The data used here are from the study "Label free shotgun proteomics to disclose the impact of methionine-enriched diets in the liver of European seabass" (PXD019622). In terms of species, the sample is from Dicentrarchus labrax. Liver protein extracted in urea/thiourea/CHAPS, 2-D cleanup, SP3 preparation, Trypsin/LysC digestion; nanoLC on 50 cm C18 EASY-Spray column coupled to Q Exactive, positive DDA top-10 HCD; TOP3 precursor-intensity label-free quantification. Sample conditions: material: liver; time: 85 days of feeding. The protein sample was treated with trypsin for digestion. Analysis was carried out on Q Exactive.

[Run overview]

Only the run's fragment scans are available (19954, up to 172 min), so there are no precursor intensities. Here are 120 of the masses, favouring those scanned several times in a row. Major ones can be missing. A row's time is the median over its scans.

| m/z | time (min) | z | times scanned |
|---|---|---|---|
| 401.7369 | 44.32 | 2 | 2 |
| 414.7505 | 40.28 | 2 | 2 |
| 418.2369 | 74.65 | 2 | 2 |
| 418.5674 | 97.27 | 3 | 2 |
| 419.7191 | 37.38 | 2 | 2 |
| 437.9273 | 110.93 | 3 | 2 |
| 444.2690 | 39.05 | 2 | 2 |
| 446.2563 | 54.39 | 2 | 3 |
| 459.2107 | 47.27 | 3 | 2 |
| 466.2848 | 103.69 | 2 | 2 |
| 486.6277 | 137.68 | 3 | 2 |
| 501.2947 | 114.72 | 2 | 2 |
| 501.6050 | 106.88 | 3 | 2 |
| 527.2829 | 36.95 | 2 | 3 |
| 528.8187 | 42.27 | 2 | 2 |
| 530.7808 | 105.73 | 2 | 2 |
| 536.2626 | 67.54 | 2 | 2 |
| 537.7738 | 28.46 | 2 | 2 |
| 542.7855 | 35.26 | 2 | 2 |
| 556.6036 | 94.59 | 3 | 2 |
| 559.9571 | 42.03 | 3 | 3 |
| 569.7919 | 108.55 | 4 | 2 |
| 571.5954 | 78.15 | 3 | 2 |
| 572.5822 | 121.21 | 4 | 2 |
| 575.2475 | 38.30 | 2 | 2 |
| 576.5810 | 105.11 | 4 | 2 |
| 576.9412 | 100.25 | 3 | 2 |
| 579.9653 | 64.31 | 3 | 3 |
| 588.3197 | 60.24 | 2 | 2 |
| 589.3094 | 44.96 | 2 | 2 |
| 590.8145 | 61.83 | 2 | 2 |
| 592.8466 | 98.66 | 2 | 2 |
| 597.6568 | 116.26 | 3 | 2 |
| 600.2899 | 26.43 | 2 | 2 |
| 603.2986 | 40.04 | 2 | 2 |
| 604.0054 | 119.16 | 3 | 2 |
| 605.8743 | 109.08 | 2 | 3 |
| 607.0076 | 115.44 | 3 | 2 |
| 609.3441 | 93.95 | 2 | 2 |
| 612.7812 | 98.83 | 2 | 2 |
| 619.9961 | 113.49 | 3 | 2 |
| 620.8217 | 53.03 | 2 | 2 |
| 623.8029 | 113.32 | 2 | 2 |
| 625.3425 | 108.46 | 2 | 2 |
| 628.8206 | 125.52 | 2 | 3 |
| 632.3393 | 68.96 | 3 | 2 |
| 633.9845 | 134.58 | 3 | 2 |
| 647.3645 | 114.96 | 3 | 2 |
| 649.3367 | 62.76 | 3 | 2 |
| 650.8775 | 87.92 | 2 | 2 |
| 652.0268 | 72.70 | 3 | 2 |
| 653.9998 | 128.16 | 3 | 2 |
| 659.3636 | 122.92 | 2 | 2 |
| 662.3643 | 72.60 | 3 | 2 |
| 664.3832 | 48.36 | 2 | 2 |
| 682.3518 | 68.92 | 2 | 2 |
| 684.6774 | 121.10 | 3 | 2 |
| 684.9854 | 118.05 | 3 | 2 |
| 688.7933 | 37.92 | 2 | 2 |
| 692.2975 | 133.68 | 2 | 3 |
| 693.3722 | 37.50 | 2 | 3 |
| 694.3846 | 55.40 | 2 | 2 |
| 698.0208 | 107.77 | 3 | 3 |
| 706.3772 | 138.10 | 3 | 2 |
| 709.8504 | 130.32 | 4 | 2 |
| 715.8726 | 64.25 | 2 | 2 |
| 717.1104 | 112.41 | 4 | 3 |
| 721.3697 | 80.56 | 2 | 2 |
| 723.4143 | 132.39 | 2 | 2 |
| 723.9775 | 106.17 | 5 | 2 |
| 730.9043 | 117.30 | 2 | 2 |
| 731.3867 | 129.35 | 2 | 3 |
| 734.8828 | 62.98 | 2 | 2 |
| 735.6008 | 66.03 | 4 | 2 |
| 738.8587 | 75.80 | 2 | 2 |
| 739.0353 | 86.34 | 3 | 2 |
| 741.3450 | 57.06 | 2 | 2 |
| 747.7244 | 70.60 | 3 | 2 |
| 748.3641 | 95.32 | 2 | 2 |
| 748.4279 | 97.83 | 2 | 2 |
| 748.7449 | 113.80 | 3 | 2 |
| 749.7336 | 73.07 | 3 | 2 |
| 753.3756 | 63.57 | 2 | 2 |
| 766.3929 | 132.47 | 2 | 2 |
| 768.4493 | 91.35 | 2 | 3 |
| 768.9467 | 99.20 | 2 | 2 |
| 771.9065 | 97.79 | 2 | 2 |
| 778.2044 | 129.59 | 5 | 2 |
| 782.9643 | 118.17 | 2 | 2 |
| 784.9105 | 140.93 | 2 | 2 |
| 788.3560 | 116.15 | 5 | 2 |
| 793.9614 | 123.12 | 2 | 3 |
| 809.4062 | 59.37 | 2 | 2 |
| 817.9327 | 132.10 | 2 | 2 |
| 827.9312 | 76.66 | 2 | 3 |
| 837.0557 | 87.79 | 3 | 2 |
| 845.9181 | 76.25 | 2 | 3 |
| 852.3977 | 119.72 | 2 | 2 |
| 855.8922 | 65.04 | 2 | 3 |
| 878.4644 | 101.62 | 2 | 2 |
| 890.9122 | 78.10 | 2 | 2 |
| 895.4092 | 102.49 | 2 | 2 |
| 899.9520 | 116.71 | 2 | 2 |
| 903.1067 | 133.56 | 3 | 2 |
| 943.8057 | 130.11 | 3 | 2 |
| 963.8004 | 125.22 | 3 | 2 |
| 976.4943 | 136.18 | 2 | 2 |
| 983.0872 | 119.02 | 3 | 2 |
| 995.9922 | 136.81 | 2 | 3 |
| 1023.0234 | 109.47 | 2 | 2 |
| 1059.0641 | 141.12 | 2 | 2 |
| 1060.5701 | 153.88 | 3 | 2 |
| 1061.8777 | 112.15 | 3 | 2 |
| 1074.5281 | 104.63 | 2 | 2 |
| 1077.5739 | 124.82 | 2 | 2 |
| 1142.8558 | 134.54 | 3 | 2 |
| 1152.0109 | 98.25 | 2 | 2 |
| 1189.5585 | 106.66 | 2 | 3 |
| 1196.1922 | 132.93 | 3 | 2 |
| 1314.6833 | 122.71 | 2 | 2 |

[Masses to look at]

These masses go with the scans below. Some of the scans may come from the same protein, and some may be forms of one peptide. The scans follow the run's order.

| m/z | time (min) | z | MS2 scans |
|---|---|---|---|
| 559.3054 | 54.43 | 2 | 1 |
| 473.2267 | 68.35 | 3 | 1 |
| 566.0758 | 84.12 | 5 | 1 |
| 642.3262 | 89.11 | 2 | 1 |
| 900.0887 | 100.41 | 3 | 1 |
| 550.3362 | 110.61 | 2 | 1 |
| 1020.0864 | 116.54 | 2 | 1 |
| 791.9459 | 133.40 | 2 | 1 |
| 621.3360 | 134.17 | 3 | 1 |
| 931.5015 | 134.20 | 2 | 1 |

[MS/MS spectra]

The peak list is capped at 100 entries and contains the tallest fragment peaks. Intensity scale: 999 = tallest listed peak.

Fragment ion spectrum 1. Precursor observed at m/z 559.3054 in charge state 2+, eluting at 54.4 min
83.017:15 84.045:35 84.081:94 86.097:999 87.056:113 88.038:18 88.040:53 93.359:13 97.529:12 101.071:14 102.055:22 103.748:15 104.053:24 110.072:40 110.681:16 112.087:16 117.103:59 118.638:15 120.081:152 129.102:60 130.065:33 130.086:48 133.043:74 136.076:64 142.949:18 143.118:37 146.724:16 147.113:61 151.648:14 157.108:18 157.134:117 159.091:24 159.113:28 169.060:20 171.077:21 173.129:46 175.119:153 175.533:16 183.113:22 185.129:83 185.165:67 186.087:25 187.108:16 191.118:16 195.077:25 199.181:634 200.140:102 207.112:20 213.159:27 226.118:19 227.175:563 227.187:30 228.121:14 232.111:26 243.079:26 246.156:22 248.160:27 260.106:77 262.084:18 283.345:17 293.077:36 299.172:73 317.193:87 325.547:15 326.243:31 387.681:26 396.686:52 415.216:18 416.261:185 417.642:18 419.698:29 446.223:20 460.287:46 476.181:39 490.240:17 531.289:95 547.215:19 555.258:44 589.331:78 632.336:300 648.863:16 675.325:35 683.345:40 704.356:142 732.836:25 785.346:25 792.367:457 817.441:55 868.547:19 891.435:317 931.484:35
Explained peaks: y1 = 175.119; y2 = 246.156; y3 = 317.193; y4 = 416.261; y5 = 531.289; y6 = 632.336; y7 = 792.367; y7++ = 396.686; y8 = 891.435; y8++ = 446.223; b2 = 227.175; b3 = 326.243; y1-H2O = 157.108; y7-H2O++ = 387.681; a2 = 199.181; internal-LV-CO = 185.165; internal-LV = 213.159; internal-VC(cam)-CO = 232.111; internal-VC(cam) = 260.106; internal-C(cam)T = 262.084; internal-VC(cam)TD = 476.181; immonium L/I = 86.097; immonium D = 88.040; immonium R-NH3 = 112.087; immonium C(cam) = 133.043
Peptide call: LLVC(cam)TDVAAR (confident, 99%)

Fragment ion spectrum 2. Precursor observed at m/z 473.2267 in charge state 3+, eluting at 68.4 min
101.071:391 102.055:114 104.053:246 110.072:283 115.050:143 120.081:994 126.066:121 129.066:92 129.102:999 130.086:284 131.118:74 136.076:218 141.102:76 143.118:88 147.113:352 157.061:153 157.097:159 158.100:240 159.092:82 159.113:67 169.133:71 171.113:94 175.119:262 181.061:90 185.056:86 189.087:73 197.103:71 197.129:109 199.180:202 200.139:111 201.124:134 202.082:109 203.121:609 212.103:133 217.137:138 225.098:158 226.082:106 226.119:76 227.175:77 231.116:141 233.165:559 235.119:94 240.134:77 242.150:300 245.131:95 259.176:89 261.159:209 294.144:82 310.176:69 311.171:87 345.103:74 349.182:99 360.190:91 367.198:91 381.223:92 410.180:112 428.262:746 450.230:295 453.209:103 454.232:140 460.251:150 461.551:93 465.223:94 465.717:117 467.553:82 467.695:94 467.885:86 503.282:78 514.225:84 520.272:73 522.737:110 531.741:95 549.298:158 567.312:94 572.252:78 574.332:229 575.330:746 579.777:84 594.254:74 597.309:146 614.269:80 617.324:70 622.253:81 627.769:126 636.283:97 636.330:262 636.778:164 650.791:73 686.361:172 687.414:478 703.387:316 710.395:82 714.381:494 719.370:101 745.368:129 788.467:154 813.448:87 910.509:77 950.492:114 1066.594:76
Explained peaks: -
Peptide call: unassigned

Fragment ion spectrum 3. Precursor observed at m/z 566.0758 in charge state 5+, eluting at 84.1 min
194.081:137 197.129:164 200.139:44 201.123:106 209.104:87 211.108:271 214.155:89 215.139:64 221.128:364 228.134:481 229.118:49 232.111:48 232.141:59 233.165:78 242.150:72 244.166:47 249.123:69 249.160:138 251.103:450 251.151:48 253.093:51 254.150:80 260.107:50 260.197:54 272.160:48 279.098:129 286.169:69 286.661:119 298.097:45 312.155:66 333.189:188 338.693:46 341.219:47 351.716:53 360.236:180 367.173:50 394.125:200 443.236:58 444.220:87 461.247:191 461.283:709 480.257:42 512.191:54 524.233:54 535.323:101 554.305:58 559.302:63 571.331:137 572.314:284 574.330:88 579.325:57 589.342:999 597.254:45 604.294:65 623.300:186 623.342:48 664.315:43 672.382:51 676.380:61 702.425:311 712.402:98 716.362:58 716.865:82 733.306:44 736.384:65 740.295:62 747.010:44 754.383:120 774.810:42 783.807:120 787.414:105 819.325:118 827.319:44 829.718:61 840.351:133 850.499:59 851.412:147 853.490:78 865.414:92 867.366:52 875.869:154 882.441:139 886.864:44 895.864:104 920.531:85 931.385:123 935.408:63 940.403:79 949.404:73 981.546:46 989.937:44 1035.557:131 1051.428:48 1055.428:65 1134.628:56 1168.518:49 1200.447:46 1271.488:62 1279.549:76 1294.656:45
Explained peaks: y3 = 360.236; y4 = 461.283; y5 = 589.342; y6 = 702.425; y6++ = 351.716; y8 = 920.531; y9 = 1035.557; y10 = 1134.628; y11 = 1294.656; y12++ = 716.362; b2 = 228.134; b3 = 341.219; y5-H2O = 571.331; y5-NH3 = 572.314; y5-H2O++ = 286.169; y5-NH3++ = 286.661; y10-NH3++ = 559.302; b2-NH3 = 211.108; a2 = 200.139; internal-ISA-H2O = 254.150; internal-ISA = 272.160; internal-SAAH = 367.173; internal-QTGR = 443.236; internal-DHC(cam)V = 512.191; y12++ isotope = 716.865
Peptide call: VQISAAHTDEDIDHC(cam)VDAFIQTGRK (probable, 90%)

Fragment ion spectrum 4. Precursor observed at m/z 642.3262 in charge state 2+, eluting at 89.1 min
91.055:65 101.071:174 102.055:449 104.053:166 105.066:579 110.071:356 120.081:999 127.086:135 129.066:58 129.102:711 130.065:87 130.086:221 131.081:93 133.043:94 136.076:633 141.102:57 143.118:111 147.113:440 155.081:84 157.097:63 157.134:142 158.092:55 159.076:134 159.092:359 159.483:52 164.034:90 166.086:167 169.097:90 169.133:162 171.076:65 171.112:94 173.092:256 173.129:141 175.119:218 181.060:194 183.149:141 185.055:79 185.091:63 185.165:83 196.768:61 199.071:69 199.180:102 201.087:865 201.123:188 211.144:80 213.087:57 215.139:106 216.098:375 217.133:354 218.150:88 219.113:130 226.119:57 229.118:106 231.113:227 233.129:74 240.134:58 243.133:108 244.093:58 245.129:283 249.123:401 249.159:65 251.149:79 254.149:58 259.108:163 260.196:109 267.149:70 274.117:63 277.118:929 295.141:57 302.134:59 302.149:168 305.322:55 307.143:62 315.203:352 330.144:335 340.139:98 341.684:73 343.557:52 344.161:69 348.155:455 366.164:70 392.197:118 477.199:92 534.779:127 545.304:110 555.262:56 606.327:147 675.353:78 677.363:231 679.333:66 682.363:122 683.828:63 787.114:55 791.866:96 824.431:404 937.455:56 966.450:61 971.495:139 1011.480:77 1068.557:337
Explained peaks: y1 = 147.113; y2 = 260.196; y5 = 606.327; y6 = 677.363; y7 = 824.431; y8 = 971.495; y9 = 1068.557; y9++ = 534.779; b2 = 216.098; y1-H2O = 129.102; y1-NH3 = 130.086; b2-NH3 = 199.071; b3-H2O = 295.141; internal-PFF = 392.197; immonium Q = 101.071; immonium F = 120.081; immonium C(cam) = 133.043
Peptide call: SQPFFASC(cam)VLK (confident, 99%)

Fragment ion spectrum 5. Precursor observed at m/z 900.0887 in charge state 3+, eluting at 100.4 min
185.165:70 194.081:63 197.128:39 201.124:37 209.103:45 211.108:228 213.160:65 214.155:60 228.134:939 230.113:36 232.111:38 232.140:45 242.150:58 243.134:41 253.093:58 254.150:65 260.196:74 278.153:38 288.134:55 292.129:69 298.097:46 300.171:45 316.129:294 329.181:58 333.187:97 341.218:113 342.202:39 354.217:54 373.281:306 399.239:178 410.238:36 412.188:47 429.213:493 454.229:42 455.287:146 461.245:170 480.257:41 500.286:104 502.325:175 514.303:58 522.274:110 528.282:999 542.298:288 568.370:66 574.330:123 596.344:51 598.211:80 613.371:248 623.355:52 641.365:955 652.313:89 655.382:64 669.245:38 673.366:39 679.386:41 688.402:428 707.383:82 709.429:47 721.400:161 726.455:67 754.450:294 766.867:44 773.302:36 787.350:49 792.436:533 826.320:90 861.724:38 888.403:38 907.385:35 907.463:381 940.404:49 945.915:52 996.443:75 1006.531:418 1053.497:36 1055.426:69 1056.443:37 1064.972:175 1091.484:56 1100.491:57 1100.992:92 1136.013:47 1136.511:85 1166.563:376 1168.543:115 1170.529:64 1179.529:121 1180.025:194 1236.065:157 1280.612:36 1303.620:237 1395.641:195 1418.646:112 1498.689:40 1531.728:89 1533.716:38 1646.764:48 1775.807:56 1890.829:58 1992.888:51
Relative to scan 3, this peptide measures about 128.10 Da lighter. Recurring here: that scan's b2 and b3. Shifted by that mass: scan 3's y3 to 232.140 (y2 here), y4 to 333.187 (y3 here), y5 to 461.245 (y4 here), y6 to 574.330 (y5 here), y8 to 792.436 (y7 here).
Explained peaks: y2 = 232.140; y3 = 333.187; y4 = 461.245; y5 = 574.330; y6 = 721.400; y7 = 792.436; y8 = 907.463; y9 = 1006.531; y10 = 1166.563; y11 = 1303.620; y11++ = 652.313; y12 = 1418.646; y13 = 1531.728; y14 = 1646.764; y15 = 1775.807; y15++ = 888.403; y16 = 1890.829; y16++ = 945.915; y17++ = 996.443; y18++ = 1064.972; y19++ = 1100.491; y20++ = 1136.013; y21++ = 1179.529; y22++ = 1236.065; b2 = 228.134; b3 = 341.218; b7 = 707.383; b12 = 1280.612; b13 = 1395.641; y19-H2O++ = 1091.484; y21-H2O++ = 1170.529; b2-NH3 = 211.108; b4-H2O = 410.238; a7 = 679.386; internal-IS = 201.124; internal-AH = 209.103; internal-QI-CO = 214.155; internal-QT = 230.113; internal-QI = 242.150; internal-DH = 253.093; internal-HC(cam) = 298.097; internal-QIS = 329.181; y19++ isotope = 1100.992; y20++ isotope = 1136.511; y21++ isotope = 1180.025
Peptide call: VQISAAHTDEDIDHC(cam)VDAFIQTGR (confident, 99%)

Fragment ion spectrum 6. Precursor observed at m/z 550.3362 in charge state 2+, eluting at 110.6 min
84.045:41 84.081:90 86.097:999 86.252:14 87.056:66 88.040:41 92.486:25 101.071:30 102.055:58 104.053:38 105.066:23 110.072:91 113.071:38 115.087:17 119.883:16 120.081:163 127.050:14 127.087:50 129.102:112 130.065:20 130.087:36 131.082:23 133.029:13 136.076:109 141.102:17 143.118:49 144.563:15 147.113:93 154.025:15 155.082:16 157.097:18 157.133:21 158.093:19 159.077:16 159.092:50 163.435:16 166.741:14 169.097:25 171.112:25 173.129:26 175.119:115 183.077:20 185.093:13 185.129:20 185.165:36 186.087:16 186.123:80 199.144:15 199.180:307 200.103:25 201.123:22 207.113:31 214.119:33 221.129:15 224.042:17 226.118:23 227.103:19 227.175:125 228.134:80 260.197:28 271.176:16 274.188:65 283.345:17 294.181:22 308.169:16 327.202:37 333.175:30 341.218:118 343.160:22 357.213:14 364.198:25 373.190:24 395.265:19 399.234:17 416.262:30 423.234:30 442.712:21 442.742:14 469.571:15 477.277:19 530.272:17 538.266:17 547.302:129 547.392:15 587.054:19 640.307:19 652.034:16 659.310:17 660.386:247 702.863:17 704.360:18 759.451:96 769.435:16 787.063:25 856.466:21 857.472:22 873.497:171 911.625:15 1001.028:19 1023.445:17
Explained peaks: y1 = 175.119; y3 = 416.262; y4 = 547.302; y5 = 660.386; y6 = 759.451; y7 = 873.497; b2 = 227.175; b3 = 341.218; y1-NH3 = 158.093; y2-NH3 = 271.176; y3-NH3 = 399.234; y4-NH3 = 530.272; y7-NH3 = 856.466; a2 = 199.180; internal-NV-CO = 186.123; internal-NV = 214.119; internal-LN = 228.134; internal-LNV = 327.202; internal-LMQ = 373.190; immonium Q-NH3 = 84.045; immonium L/I = 86.097; immonium N = 87.056; immonium Q = 101.071; immonium M = 104.053; y7-NH3 isotope = 857.472
Peptide call: LLNVLMQLR (confident, 99%)

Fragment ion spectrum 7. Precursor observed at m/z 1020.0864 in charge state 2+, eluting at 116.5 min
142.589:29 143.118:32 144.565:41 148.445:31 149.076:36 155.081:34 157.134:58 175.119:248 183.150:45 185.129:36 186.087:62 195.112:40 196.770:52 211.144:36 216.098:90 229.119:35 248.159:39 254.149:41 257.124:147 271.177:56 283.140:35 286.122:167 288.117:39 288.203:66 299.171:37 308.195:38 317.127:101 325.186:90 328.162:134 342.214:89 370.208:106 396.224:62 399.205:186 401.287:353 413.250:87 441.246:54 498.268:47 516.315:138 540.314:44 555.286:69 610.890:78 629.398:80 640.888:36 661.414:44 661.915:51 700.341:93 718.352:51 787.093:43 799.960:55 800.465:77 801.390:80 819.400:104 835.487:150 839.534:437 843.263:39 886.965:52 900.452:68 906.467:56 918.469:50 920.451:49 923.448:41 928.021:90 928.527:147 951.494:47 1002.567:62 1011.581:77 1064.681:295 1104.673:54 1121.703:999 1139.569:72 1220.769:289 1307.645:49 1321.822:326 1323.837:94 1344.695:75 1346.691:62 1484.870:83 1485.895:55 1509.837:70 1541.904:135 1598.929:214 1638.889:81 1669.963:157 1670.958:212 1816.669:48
Explained peaks: y1 = 175.119; y2 = 288.203; y3 = 401.287; y4 = 516.315; y5 = 629.398; y7 = 839.534; y9 = 1064.681; y10 = 1121.703; y11 = 1220.769; y11++ = 610.890; y12 = 1321.822; y12++ = 661.414; y13 = 1484.870; y14 = 1541.904; y15 = 1598.929; y15++ = 799.960; y16 = 1669.963; y16++ = 835.487; y19++ = 928.021; b2 = 185.129; b4 = 299.171; b5 = 370.208; b6 = 441.246; b7 = 498.268; b8 = 555.286; b9 = 718.352; b10 = 819.400; b11 = 918.469; b18 = 1638.889; y2-NH3 = 271.177; y10-NH3 = 1104.673; b9-H2O = 700.341; b10-H2O = 801.390; b11-H2O = 900.452; a2 = 157.134; a5 = 342.214; a6 = 413.250; precursor-NH3++ = 1011.581; internal-GP = 155.081; internal-PL-CO = 183.150; internal-GGA = 186.087; internal-PL = 211.144; internal-ID = 229.119; internal-VGP = 254.149; internal-GGAA = 257.124; y12++ isotope = 661.915; y15++ isotope = 800.465; y19++ isotope = 928.527; y16 isotope = 1670.958
Peptide call: ALGGAAGGYTVGPKPLIDLLR (confident, 99%)

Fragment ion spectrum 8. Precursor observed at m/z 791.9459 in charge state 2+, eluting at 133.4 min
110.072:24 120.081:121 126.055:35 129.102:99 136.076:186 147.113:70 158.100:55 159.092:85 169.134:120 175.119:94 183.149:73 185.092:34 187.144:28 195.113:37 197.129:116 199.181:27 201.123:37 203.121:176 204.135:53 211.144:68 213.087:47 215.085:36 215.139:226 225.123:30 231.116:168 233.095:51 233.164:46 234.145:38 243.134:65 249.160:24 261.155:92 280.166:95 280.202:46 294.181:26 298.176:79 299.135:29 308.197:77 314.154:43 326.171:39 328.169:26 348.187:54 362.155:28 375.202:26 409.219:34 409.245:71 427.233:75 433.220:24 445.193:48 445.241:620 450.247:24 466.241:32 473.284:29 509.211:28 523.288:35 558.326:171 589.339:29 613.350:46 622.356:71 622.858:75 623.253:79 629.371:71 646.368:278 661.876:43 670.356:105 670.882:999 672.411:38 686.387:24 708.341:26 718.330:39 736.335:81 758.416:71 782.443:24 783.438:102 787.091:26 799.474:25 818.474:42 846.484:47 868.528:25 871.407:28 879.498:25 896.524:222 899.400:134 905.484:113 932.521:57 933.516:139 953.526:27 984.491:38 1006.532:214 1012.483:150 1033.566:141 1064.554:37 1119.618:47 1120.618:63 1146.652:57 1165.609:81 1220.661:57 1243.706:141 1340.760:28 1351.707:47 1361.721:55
Explained peaks: y1 = 147.113; y2 = 204.135; y3 = 261.155; y4 = 348.187; y5 = 445.241; y6 = 558.326; y8 = 818.474; y9 = 932.521; y10 = 1033.566; y11 = 1146.652; y12 = 1243.706; y12++ = 622.356; y13 = 1340.760; y13++ = 670.882; b2 = 243.134; y1-H2O = 129.102; y5-H2O = 427.233; y12-H2O++ = 613.350; y13-H2O++ = 661.876; b2-H2O = 225.123; a2 = 215.139; precursor-NH3++ = 783.438; internal-LP-CO = 183.149; internal-PS = 185.092; internal-PP = 195.113; internal-LP = 211.144; internal-LPS-H2O = 280.166; internal-LPS = 298.176; internal-PSGG = 299.135; internal-LPP = 308.197; internal-NFI = 375.202; internal-PPLT = 409.245; internal-PPLTN = 523.288; internal-PPLTNF = 670.356; internal-PLTNFI = 686.387; immonium F = 120.081; y12++ isotope = 622.858
Peptide call: ELPPLTNFILPSGGK (confident, 99%)

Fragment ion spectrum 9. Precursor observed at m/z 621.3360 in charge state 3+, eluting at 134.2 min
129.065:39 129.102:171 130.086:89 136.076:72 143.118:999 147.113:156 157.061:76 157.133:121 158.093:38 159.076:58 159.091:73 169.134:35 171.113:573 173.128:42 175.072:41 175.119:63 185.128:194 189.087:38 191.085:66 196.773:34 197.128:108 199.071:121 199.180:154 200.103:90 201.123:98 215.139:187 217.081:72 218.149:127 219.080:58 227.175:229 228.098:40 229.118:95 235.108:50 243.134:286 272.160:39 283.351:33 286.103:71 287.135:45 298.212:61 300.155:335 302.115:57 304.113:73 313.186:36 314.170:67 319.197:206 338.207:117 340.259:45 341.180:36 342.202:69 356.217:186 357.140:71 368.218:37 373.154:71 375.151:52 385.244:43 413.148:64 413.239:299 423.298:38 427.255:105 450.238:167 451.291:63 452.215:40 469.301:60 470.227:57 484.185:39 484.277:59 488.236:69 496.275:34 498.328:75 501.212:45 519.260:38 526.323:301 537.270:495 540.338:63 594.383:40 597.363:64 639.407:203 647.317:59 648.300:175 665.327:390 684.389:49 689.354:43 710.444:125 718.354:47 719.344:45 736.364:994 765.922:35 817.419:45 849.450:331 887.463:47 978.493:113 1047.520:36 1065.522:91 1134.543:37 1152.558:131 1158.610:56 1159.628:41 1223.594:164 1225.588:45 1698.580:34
Explained peaks: y1 = 147.113; y2 = 218.149; y3 = 319.197; y4 = 450.238; y5 = 537.270; y6 = 665.327; y7 = 736.364; y8 = 849.450; y9 = 978.493; y10 = 1065.522; y11 = 1152.558; y12 = 1223.594; b2 = 171.113; b3 = 300.155; b4 = 413.239; b5 = 526.323; b6 = 639.407; b7 = 710.444; y1-H2O = 129.102; y1-NH3 = 130.086; y2-NH3 = 201.123; y5-H2O = 519.260; y6-H2O = 647.317; y6-NH3 = 648.300; y7-H2O = 718.354; y7-NH3 = 719.344; y10-H2O = 1047.520; y11-H2O = 1134.543; y17-NH3++ = 887.463; a2 = 143.118; a3 = 272.160; a4 = 385.244; a5 = 498.328; internal-SS-H2O = 157.061; internal-LA-CO = 157.133; internal-AS = 159.076; internal-SS = 175.072; internal-LA = 185.128; internal-SE-CO = 189.087; internal-SM-CO = 191.085; internal-SE-H2O = 199.071; internal-LL-CO = 199.180; internal-AQ = 200.103; internal-EL-CO = 215.139; internal-SE = 217.081; internal-SM = 219.080; internal-LL = 227.175; internal-VE = 229.118; internal-EL = 243.134; internal-SSE-H2O = 286.103; internal-AQS = 287.135; internal-LLA = 298.212; internal-SSE = 304.113; internal-IAQ = 313.186; internal-EIA = 314.170; internal-ELL-H2O = 338.207; internal-LLL = 340.259; internal-VEL = 342.202; internal-ELL = 356.217; internal-ASSE = 375.151; internal-ELLL = 469.301
Peptide call: AVELLLASSEIAQSMTAK (confident, 99%)

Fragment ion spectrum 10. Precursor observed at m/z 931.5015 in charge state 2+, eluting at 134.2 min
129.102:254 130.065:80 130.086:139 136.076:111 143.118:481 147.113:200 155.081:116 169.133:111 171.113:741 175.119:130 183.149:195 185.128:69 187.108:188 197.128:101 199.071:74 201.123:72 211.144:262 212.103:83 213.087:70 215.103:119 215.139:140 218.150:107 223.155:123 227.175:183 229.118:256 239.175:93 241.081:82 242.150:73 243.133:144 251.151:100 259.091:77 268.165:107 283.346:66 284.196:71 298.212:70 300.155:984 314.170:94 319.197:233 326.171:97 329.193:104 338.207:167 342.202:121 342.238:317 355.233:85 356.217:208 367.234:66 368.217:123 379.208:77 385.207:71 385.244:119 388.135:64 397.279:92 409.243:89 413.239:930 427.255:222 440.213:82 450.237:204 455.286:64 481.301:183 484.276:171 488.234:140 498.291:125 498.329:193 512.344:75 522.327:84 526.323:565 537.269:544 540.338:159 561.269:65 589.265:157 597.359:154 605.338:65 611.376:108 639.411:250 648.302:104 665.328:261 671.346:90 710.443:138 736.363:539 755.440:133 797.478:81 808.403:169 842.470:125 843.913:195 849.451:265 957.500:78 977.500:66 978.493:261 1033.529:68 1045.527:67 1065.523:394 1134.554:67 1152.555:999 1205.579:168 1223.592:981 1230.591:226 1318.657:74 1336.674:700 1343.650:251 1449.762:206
Same neutral mass as scan 9, at another charge and at about the same time. The peaks in common include that scan's y5, y6, y7, y8, y9, y10, y11 and y12.
Explained peaks: y1 = 147.113; y2 = 218.150; y3 = 319.197; y4 = 450.237; y5 = 537.269; y6 = 665.328; y7 = 736.363; y8 = 849.451; y9 = 978.493; y10 = 1065.523; y11 = 1152.555; y12 = 1223.592; y13 = 1336.674; y14 = 1449.762; b2 = 171.113; b3 = 300.155; b4 = 413.239; b5 = 526.323; b6 = 639.411; b7 = 710.443; b8 = 797.478; y1-H2O = 129.102; y1-NH3 = 130.086; y2-NH3 = 201.123; y6-NH3 = 648.302; y11-H2O = 1134.554; y12-H2O = 1205.579; y13-H2O = 1318.657; a2 = 143.118; a4 = 385.244; a5 = 498.329; internal-LA = 185.128; internal-EL-CO = 215.139; internal-LL = 227.175; internal-VE = 229.118; internal-EL = 243.133; internal-LLA = 298.212; internal-EIA = 314.170; internal-ELL-H2O = 338.207; internal-VEL = 342.202; internal-ELL = 356.217; internal-VELL = 455.286
Peptide call: AVELLLASSEIAQSMTAK (confident, 99%)

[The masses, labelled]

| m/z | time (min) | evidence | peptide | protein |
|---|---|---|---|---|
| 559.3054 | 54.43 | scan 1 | LLVC(cam)TDVAAR | ddx1 |
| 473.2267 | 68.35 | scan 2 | no label | - |
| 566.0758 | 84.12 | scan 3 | VQISAAHTDEDIDHC(cam)VDAFIQTGRK | gcat |
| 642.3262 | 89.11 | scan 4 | SQPFFASC(cam)VLK | ddx1 |
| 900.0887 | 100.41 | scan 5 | VQISAAHTDEDIDHC(cam)VDAFIQTGR | gcat |
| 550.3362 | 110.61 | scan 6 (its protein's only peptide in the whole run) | LLNVLMQLR | smarca5 (rests on one peptide) |
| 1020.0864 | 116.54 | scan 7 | ALGGAAGGYTVGPKPLIDLLR | gcat |
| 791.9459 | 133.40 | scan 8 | ELPPLTNFILPSGGK | mmab |
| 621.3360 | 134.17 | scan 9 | AVELLLASSEIAQSMTAK | gcat |
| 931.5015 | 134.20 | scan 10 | AVELLLASSEIAQSMTAK | gcat |

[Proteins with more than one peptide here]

- Scans 1 and 4: 2 peptides of ATP-dependent RNA helicase (ddx1, A0A8C4F2C2). These scans cover residues 224-234 and 568-577 of its 740 residues.
- Scans 3, 5, 7, 9 and 10: 4 peptides of 2-amino-3-ketobutyrate coenzyme A ligase, mitochondrial (gcat, A0A8P4GJ67). These scans cover residues 274-294, 317-334 and 398-422 of its 427 residues.